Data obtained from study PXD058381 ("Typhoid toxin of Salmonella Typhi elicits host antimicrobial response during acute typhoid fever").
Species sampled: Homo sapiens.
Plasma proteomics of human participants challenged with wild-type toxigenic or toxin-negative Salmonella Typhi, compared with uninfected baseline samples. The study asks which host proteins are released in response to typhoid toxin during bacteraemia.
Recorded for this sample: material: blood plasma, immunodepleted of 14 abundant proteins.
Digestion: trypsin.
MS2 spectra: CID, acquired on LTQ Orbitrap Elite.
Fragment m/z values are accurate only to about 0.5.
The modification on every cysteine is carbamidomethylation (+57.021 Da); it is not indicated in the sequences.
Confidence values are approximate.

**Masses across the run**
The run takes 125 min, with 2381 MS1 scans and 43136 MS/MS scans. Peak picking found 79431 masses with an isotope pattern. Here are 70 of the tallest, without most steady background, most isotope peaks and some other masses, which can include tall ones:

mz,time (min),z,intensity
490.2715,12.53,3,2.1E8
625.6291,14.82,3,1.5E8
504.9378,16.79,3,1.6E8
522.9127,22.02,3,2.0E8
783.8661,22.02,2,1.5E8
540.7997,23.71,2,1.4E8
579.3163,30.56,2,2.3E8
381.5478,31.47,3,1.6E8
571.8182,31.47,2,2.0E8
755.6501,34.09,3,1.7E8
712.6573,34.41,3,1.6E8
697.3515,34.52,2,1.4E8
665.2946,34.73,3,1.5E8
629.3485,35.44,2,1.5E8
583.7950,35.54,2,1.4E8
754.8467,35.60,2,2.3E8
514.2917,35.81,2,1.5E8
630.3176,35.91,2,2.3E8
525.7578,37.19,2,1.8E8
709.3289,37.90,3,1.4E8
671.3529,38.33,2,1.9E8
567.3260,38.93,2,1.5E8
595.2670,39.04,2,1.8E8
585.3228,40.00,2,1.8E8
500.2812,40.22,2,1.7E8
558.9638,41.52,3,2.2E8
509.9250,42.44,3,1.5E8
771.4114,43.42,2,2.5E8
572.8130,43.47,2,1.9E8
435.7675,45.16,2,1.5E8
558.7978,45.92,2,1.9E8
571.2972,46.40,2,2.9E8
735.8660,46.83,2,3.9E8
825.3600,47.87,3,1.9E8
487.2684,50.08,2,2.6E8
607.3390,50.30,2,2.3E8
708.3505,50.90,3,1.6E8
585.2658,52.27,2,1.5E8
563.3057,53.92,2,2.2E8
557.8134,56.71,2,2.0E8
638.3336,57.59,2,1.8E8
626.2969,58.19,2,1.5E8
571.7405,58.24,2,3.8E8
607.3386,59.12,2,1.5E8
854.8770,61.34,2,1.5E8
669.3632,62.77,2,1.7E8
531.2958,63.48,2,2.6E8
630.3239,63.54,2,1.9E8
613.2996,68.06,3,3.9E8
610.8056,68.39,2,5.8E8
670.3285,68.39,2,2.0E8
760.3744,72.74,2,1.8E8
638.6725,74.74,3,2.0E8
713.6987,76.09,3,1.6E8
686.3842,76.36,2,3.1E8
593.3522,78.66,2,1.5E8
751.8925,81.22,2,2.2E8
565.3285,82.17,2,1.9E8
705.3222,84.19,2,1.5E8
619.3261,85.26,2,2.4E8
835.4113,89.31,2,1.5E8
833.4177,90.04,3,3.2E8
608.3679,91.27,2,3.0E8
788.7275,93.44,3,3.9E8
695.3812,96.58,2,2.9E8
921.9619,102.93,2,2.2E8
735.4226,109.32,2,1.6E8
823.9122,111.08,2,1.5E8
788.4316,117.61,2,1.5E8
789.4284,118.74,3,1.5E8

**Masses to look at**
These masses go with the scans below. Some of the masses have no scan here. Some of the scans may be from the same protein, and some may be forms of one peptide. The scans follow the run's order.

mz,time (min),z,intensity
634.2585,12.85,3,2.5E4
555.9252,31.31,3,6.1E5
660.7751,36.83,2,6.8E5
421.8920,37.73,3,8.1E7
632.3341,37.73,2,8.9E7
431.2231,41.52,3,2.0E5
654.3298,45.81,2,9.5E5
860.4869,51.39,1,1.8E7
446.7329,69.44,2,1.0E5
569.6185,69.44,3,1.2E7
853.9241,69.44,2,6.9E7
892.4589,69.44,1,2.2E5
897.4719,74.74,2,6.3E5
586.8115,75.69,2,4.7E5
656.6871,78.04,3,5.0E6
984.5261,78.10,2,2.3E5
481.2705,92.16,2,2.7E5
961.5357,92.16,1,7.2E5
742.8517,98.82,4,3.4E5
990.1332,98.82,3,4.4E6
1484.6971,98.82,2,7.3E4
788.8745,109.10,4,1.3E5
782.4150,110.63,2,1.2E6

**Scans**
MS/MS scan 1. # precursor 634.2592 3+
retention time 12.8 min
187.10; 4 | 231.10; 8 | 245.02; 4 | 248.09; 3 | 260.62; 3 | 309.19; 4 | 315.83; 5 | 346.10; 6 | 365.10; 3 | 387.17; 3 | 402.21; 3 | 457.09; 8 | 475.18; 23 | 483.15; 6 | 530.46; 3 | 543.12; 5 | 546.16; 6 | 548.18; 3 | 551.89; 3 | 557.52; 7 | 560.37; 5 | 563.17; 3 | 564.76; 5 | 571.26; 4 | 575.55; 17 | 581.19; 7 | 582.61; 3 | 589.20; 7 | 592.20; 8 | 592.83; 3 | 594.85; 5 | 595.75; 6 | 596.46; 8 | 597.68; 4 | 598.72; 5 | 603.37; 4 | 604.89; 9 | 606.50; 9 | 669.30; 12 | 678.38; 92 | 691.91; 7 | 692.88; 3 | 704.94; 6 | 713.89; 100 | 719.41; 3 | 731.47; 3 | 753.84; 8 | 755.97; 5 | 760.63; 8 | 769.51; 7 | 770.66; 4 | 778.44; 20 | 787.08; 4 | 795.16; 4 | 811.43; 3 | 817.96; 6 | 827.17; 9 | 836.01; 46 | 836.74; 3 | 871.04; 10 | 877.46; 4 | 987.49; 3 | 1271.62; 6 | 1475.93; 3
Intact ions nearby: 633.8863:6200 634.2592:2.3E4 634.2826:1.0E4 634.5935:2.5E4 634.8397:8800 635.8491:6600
Explained peaks:
y2	248.09
y6++	315.83
y11++	606.50
y13++	678.38
y14++	713.89
y15++	778.44
y16++	836.01
y17++	871.04
b3	346.10
b4	475.18
b5	546.16
b6	603.37
b12	1271.62
y13-H2O++	669.30
b4-H2O	457.09
b16++ or y16-H2O++	827.17
Ranking: {"[Formyl]-MADEAGSEADHEGTHSTK": "good"}
From: Fibrinogen alpha chain (FGA, P02671)

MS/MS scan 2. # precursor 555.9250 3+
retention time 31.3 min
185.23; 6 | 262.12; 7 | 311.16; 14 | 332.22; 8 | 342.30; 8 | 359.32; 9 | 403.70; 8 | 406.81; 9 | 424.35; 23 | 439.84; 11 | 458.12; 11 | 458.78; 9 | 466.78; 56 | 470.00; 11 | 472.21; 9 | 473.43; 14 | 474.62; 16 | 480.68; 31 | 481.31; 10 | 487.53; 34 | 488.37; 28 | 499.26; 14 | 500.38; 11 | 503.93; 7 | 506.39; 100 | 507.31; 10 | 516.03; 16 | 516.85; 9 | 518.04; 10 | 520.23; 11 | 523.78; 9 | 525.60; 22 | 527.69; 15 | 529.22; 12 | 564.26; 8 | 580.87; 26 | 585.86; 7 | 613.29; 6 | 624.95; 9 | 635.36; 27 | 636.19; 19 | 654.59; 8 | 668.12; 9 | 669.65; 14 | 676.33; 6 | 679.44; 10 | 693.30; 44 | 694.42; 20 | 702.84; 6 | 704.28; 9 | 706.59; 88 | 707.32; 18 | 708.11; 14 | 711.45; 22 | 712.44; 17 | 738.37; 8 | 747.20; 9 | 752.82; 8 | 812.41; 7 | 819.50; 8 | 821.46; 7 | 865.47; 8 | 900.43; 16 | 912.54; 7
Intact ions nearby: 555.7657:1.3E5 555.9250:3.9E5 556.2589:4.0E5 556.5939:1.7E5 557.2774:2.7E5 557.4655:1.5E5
Explained peaks:
y2	262.12
y3	359.32
y4	506.39
y5	635.36
y6	706.59
y7	819.50
y9++	487.53
y12++	668.12
y13++	711.45
y14+++	503.93
b3	332.22
b6	693.30
b8++	424.35
b9++	480.68
b11++	580.87
b12++	654.59
y4 13C	507.31
b6 13C	694.42
Ranking: {"[Formyl]-ESSSHHPGIAEFPSR": "fair", "ES[Formyl]SSHHPGIAEFPSR": "speculative"}
The site of the modification is ambiguous.
From: Fibrinogen alpha chain (FGA, P02671)

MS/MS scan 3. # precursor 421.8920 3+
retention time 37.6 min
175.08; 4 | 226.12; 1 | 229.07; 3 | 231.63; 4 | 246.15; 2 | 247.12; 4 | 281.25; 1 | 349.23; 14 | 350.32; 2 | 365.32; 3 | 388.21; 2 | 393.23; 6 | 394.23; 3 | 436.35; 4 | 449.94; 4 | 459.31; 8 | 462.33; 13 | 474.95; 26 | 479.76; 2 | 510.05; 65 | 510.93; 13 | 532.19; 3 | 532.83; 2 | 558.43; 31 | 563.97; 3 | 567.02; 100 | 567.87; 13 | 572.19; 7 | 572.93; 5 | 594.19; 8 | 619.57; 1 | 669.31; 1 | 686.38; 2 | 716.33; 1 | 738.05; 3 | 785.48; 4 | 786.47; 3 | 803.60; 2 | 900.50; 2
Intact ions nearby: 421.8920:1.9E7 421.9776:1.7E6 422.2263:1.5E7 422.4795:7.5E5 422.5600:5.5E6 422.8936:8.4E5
Explained peaks:
y3	349.23
y4	462.33
y4++	231.63
y8++	436.35
y9++	510.05
y10++	567.02
b2	246.15
b3	393.23
b2-NH3	229.07
b4-NH3	532.19
b6-NH3	686.38
b7-NH3	785.48
a3	365.32
y3 13C	350.32
Ranking: {"MNFRPGVLSSR": "firm"}
From: Inter-alpha-trypsin inhibitor heavy chain H4 (ITIH4, Q14624)

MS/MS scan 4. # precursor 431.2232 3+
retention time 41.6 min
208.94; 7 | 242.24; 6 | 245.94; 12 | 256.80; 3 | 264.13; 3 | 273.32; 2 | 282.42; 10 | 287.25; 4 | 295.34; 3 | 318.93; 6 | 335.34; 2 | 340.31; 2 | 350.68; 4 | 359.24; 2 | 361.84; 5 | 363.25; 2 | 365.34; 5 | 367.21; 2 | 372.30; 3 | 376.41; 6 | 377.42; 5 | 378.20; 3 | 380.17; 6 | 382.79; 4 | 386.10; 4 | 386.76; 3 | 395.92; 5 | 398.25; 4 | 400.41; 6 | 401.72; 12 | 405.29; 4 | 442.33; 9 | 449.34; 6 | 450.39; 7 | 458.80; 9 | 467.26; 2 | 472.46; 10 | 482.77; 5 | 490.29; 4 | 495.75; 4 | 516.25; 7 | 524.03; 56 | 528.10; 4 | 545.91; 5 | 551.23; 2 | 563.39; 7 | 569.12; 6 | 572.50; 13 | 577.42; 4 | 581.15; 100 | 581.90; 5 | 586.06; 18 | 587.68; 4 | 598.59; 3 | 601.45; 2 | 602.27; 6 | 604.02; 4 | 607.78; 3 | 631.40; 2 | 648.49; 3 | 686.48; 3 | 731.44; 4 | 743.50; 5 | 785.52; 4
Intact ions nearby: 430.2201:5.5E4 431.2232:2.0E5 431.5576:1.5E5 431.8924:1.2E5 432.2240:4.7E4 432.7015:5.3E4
Explained peaks:
y4	490.29
y7	743.50
y9++	524.03
y10++	581.15
b7++	401.72
b2 or y4++	245.94
Ranking: {"MNFRPGVLSS[Formyl]R": "tentative", "MNFRPGVLS[Formyl]SR": "tentative"}
The site of the modification is ambiguous.
From: Inter-alpha-trypsin inhibitor heavy chain H4 (ITIH4, Q14624)

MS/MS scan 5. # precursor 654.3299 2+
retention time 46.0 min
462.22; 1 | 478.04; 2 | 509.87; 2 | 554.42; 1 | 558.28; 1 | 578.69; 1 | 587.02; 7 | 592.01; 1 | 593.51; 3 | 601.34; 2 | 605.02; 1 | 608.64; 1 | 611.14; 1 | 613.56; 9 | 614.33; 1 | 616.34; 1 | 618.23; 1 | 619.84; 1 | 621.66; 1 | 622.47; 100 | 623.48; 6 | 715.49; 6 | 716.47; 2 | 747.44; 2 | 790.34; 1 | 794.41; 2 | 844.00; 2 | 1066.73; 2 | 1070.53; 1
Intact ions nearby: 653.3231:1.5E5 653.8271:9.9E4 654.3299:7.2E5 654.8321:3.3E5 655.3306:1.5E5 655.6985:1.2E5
Explained peaks:
y7	715.49
b4	593.51
y6-NH3	601.34
y7 13C	716.47
Ranking: {"[Formyl]-M[Oxidation]NFRPGVLSSR": "tentative"}
From: Inter-alpha-trypsin inhibitor heavy chain H4 (ITIH4, Q14624), if the peptide is right

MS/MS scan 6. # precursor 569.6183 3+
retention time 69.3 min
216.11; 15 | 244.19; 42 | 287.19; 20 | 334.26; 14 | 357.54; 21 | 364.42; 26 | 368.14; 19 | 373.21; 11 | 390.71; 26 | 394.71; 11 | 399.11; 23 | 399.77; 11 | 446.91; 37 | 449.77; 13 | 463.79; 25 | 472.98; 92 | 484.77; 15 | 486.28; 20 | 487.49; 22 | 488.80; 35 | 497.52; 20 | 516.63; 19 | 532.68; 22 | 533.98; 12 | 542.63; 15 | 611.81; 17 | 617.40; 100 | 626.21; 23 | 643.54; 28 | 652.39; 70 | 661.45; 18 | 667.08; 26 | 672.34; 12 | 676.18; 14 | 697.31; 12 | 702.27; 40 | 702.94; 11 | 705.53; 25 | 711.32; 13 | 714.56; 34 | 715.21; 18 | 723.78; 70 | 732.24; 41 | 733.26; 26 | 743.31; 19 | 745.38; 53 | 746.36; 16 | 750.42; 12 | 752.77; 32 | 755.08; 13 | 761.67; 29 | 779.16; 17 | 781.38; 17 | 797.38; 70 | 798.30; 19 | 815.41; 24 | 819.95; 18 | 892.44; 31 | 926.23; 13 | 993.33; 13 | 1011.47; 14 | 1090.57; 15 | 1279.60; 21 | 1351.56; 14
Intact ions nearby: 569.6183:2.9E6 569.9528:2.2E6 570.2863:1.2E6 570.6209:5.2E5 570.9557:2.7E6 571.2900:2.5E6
Explained peaks:
y2	244.19
y4	486.28
y5	617.40
y6	745.38
y6++	373.21
y7	892.44
y7++	446.91
y8++	497.52
y9++	532.68
y11++	661.45
y12++	711.32
y13++	761.67
b3	287.19
b8	815.41
b10	1090.57
b13++	732.24
y11-H2O++	652.39
b4-H2O	368.14
b8-H2O	797.38
b9-H2O++	472.98
y6 13C	746.36
b8-H2O 13C	798.30
Ranking: {"ANTVQEATFQMELPK": "firm"}
From: Inter-alpha-trypsin inhibitor heavy chain H4 (ITIH4, Q14624)

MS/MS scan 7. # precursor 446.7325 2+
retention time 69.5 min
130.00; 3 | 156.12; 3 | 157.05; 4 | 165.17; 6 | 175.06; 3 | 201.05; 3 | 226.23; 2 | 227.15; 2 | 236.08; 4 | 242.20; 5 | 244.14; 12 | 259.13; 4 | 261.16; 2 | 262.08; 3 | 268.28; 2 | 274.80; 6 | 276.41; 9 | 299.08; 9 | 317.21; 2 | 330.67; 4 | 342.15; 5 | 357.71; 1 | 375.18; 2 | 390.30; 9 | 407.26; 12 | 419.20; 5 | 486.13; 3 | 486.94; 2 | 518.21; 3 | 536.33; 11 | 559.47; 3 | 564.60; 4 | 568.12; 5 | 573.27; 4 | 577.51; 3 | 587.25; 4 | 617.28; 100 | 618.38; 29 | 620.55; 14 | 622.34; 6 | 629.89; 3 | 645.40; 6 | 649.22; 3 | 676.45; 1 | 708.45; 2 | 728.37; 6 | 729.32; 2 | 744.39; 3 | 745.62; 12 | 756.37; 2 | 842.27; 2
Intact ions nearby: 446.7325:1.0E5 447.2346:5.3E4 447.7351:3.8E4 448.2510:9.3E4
Compared with scan 6, the neutral mass is about 814.38 Da lighter. The two peak together, so the shorter may have broken off the longer in the ion source. Shared peaks include that scan's y2, y5 and y6. Moved by the same mass: scan 6's b10 to 276.41 (b2 here).
Explained peaks:
y2	244.14
y5	617.28
y6	745.62
b2	276.41
b3	407.26
b4	536.33
y2-H2O	226.23
b2-NH3	259.13
b3-NH3	390.30
b4-H2O	518.21
y5 13C	618.38
Ranking: {"FQMELPK": "firm"}
From: Inter-alpha-trypsin inhibitor heavy chain H4 (ITIH4, Q14624)

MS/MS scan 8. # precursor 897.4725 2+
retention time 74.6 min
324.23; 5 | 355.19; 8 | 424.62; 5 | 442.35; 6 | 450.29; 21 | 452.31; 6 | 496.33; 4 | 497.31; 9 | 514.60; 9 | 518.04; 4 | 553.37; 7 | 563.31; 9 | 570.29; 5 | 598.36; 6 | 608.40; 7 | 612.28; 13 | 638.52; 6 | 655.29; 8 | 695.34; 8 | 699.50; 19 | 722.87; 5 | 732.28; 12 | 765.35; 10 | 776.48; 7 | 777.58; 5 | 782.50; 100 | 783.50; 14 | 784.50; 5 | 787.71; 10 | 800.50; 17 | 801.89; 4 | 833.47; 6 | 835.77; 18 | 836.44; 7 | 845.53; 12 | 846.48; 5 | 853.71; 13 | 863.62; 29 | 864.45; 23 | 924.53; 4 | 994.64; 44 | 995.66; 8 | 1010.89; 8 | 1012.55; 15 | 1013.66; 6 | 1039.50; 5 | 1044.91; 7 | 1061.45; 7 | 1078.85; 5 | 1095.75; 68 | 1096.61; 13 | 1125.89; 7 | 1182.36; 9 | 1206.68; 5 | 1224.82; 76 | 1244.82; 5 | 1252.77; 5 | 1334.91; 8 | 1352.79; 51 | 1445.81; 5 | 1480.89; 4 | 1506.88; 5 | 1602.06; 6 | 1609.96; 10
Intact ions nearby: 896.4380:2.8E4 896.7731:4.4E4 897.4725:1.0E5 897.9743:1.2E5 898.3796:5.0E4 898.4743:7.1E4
Explained peaks:
y4	514.60
y7	800.50
y9	1012.55
y10	1095.75
y11	1224.82
y12	1352.79
y13	1480.89
y14	1609.96
b4	442.35
b5	570.29
b6	699.50
b7	782.50
b9	994.64
b14	1506.88
y4-H2O	496.33
y4-NH3	497.31
y10-NH3	1078.85
y11-H2O	1206.68
y12-H2O	1334.91
y13-H2O++	732.28
b5-NH3	553.37
b7-NH3	765.35
b8-H2O	863.62
b15-H2O	1602.06
a12	1252.77
b7 13C	783.50
b9 13C	995.66
y9 13C	1013.66
y10 13C	1096.61
Ranking: {"SPEQQET[Dehydrated]VLDGNLIIR": "tentative", "SPEQQETVLD[Dehydrated]GNLIIR": "speculative"}
The site of the modification is ambiguous.
From: Inter-alpha-trypsin inhibitor heavy chain H4 (ITIH4, Q14624)

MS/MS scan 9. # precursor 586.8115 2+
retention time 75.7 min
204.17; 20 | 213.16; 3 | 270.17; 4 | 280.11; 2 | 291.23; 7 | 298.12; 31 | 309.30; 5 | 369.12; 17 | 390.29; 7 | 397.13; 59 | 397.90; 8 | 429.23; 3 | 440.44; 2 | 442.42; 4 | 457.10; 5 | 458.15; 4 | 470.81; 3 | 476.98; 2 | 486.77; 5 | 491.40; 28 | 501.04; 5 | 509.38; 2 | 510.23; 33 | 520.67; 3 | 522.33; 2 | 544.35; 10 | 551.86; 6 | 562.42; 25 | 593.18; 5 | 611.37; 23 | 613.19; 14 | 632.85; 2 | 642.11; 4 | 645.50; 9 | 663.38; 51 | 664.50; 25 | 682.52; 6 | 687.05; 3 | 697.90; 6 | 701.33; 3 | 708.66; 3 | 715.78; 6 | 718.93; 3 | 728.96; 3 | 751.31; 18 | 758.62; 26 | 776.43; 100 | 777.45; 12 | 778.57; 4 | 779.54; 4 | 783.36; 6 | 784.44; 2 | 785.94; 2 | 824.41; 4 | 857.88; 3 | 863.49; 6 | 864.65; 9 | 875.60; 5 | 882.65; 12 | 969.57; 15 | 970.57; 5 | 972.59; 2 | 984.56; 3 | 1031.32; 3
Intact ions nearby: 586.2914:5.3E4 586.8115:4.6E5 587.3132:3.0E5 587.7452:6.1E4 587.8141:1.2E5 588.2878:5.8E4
Explained peaks:
y2	204.17
y3	291.23
y4	390.29
y5	491.40
y6	562.42
y7	663.38
y8	776.43
y9	875.60
b3	298.12
b4	397.13
b5	510.23
b6	611.37
b7	682.52
b8	783.36
b9	882.65
b10	969.57
y7-H2O	645.50
y10-H2O	972.59
b3-H2O	280.11
b9-H2O	864.65
a3	270.17
a4	369.12
y6-H2O or y11++	544.35
y7 13C	664.50
y8 13C	777.45
b8 13C	784.44
b10 13C	970.57
Ranking: {"[Formyl]-GPDVLTATVSGK": "good"}
From: Inter-alpha-trypsin inhibitor heavy chain H4 (ITIH4, Q14624)

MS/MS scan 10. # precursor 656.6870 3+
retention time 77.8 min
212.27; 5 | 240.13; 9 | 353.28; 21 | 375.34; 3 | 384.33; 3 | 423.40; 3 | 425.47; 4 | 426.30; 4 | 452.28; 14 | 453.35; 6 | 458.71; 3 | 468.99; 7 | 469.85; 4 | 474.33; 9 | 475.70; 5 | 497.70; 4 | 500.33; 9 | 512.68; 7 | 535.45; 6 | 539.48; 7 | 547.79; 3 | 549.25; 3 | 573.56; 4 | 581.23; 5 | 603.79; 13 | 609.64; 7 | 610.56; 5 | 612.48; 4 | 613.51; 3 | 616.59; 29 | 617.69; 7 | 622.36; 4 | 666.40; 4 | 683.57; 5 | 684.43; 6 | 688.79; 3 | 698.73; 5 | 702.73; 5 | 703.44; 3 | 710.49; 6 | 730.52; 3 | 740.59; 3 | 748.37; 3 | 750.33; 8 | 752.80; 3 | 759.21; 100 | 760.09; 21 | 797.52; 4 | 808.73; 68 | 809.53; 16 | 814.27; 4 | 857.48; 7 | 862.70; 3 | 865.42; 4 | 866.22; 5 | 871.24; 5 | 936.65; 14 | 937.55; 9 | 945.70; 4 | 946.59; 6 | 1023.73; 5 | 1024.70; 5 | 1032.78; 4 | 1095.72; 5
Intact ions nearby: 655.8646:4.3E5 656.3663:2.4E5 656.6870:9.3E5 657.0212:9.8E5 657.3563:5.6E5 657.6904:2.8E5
Explained peaks:
y3	375.34
y4	474.33
y6	710.49
y8	936.65
y8++	468.99
y9	1023.73
y11++	616.59
y13++	759.21
y14++	808.73
b2	240.13
b3	353.28
b4	452.28
b14++	797.52
y13-H2O+++	500.33
b7-NH3	857.48
y8 13C	937.55
Ranking: {"[Formyl]-NPLVWVHASPEHVVVTR": "good"}
From: Inter-alpha-trypsin inhibitor heavy chain H4 (ITIH4, Q14624)

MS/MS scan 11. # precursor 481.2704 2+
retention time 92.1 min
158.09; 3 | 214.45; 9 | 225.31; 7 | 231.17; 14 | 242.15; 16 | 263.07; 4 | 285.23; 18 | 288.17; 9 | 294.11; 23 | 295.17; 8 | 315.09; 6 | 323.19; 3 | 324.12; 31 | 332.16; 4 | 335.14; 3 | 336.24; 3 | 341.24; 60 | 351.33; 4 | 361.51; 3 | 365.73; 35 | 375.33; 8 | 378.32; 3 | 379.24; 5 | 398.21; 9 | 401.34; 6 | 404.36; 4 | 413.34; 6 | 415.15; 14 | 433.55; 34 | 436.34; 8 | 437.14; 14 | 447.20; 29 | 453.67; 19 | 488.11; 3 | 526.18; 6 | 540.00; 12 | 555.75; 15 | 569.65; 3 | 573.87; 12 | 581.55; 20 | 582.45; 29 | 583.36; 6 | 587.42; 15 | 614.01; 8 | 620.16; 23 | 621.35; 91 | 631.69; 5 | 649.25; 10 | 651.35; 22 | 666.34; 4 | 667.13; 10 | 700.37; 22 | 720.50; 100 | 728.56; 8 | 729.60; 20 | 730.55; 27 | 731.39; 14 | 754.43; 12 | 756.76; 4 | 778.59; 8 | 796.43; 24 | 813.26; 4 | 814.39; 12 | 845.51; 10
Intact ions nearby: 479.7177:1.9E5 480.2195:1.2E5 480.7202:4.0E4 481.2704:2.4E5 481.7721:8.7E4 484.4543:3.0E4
Explained peaks:
y3	375.33
y5	621.35
y6	720.50
b2	242.15
b3	341.24
b5	587.42
b6	700.37
b3-H2O	323.19
b3-NH3	324.12
Ranking: {"[Formyl]-NVVFVIDK": "good"}
From: Inter-alpha-trypsin inhibitor heavy chain H4 (ITIH4, Q14624)

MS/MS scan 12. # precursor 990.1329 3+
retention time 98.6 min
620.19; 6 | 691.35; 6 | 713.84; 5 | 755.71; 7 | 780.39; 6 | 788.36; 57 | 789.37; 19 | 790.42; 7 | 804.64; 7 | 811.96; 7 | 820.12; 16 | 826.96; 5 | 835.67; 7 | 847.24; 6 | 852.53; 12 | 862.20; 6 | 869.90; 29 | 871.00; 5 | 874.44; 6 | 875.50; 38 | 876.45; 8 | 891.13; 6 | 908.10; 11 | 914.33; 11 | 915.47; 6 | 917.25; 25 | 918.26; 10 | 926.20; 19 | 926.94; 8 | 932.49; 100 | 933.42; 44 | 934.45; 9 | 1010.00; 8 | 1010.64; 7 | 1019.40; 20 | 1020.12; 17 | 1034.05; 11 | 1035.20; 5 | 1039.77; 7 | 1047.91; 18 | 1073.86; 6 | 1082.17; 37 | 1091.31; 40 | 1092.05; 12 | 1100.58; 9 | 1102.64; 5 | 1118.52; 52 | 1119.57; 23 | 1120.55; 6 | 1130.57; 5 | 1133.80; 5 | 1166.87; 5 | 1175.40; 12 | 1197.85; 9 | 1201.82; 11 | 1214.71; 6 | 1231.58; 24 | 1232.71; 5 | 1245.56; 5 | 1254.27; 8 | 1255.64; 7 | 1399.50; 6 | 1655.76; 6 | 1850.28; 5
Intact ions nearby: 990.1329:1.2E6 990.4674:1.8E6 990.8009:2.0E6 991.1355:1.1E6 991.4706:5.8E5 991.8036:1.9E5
Explained peaks:
y6	620.19
y7	691.35
y8	788.36
y9	875.50
y10	932.49
y11	1118.52
y12	1231.58
y24++	1255.64
b15++	820.12
b16++	869.90
b17++	926.20
b18++	1019.40
b19++	1047.91
b20++	1091.31
b22++	1175.40
b24++	1254.27
y10-H2O	914.33
y11-H2O	1100.58
b17-H2O++	917.25
b18-H2O++	1010.00
b20-H2O++	1082.17
b21-H2O++	1130.57
b23-H2O++	1201.82
y8 13C	789.37
y9 13C	876.45
y10-H2O 13C	915.47
y10 13C	933.42
y11 13C	1119.57
y12 13C	1232.71
Ranking: {"FSSHVGGTLGQFYQEVLWGSPAASDDGR": "good"}
From: Inter-alpha-trypsin inhibitor heavy chain H4 (ITIH4, Q14624)

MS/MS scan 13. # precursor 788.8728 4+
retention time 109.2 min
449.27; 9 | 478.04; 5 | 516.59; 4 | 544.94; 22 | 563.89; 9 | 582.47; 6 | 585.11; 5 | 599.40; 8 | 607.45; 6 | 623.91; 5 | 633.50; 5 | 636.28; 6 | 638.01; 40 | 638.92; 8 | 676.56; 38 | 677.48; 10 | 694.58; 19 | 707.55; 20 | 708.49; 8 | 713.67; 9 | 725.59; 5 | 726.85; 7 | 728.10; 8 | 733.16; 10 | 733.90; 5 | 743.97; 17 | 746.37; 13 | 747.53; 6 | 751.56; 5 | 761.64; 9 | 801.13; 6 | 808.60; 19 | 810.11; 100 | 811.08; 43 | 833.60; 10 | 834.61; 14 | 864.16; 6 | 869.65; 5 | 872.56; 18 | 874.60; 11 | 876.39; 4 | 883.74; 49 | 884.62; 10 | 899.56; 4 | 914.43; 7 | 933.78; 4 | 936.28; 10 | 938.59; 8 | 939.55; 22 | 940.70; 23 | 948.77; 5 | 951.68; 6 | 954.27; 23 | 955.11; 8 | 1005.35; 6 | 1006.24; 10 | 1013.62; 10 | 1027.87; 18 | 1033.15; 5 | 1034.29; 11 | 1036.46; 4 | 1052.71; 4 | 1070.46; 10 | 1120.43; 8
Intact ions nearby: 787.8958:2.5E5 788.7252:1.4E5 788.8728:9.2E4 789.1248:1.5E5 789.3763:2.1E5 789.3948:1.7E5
Explained peaks:
y11++	544.94
y12++	638.01
y13++	694.58
y14++	743.97
y15++	808.60
y16++	872.56
y17++	954.27
y18++	1027.87
y20++	1120.43
b9	914.43
b12++	623.91
b16++	883.74
b18++	1033.15
y11-H2O	1070.46
b16-H2O++	874.60
Ranking: {"[Formyl]-FSSHVGGTLGQFYQEVLWGSPAASDDGRR": "speculative", "FSS[Formyl]HVGGTLGQFYQEVLWGSPAASDDGRR": "speculative", "FS[Formyl]SHVGGTLGQFYQEVLWGSPAASDDGRR": "speculative"}
The site of the modification is ambiguous.
From: Inter-alpha-trypsin inhibitor heavy chain H4 (ITIH4, Q14624), if the peptide is right

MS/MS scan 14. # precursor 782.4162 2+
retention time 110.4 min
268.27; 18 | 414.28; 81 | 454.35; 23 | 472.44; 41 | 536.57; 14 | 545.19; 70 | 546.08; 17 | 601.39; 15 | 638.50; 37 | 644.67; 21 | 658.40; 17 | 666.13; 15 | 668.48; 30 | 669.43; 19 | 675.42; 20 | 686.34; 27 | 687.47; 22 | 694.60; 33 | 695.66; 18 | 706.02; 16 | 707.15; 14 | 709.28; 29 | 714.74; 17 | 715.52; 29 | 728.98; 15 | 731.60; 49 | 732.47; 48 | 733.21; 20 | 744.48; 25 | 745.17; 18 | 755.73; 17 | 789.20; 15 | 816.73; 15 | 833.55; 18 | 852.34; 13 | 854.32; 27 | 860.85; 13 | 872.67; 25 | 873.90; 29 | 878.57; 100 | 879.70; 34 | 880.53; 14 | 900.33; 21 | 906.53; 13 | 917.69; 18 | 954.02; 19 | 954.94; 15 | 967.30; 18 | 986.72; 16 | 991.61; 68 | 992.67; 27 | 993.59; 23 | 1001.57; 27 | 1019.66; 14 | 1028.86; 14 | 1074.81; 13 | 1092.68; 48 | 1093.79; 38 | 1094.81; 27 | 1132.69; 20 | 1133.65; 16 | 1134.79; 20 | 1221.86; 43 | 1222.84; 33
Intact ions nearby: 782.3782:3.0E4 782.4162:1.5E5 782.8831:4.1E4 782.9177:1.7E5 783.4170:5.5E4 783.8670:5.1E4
Explained peaks:
y4	414.28
y5	545.19
y7	731.60
y8	878.57
y9	991.61
y10	1092.68
y11	1221.86
y12++	675.42
b3	472.44
b5	686.34
b6	833.55
b8	1019.66
b3-H2O	454.35
b5-H2O	668.48
b8-H2O	1001.57
b9-H2O	1132.69
a5	658.40
y5 13C	546.08
y8 13C	879.70
y9 13C	992.67
y10 13C	1093.79
b9-H2O 13C	1133.65
y11 13C	1222.84
Ranking: {"[Formyl]-WKETLFSVMPGLK": "good"}
From: Inter-alpha-trypsin inhibitor heavy chain H4 (ITIH4, Q14624)

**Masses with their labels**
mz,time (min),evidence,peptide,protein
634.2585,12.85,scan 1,[Formyl]-MADEAGSEADHEGTHSTK,FGA
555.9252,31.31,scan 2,[Formyl]-ESSSHHPGIAEFPSR (site uncertain),FGA
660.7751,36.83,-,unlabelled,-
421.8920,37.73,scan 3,MNFRPGVLSSR,ITIH4
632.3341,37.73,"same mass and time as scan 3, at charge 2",MNFRPGVLSSR,ITIH4
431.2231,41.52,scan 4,MNFRPGVLSS[Formyl]R (site uncertain),ITIH4
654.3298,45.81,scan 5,[Formyl]-M[Oxidation]NFRPGVLSSR (only a guess),"ITIH4, if the peptide is right"
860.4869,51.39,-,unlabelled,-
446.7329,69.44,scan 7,FQMELPK,ITIH4
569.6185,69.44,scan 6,ANTVQEATFQMELPK,ITIH4
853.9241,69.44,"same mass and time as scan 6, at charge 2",ANTVQEATFQMELPK,ITIH4
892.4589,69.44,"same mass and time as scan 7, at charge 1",FQMELPK,ITIH4
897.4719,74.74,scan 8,SPEQQET[Dehydrated]VLDGNLIIR (site uncertain),ITIH4
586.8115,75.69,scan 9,[Formyl]-GPDVLTATVSGK,ITIH4
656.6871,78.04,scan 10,[Formyl]-NPLVWVHASPEHVVVTR,ITIH4
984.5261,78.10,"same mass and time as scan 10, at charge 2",[Formyl]-NPLVWVHASPEHVVVTR,ITIH4
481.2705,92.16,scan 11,[Formyl]-NVVFVIDK,ITIH4
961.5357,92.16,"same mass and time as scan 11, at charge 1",[Formyl]-NVVFVIDK,ITIH4
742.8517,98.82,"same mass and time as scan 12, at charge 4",FSSHVGGTLGQFYQEVLWGSPAASDDGR,ITIH4
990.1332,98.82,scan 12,FSSHVGGTLGQFYQEVLWGSPAASDDGR,ITIH4
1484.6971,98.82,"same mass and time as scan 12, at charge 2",FSSHVGGTLGQFYQEVLWGSPAASDDGR,ITIH4
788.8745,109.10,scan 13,[Formyl]-FSSHVGGTLGQFYQEVLWGSPAASDDGRR (only a guess),"ITIH4, if the peptide is right"
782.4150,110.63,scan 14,[Formyl]-WKETLFSVMPGLK,ITIH4

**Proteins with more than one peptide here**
- Scans 1 and 2: 2 peptides of Fibrinogen alpha chain (FGA, P02671). These scans cover residues 559-573 and 603-620 of its 866 residues.
- Scans 3, 4, 6, 7, 8, 9, 10, 11, 12 and 14: 9 peptides of Inter-alpha-trypsin inhibitor heavy chain H4 (ITIH4, Q14624). These scans cover residues 61-75, 225-240, 274-281, 501-512, 658-668, 789-805, 814-826 and 867-894 of its 930 residues. Scans 5 and 13 may belong here too.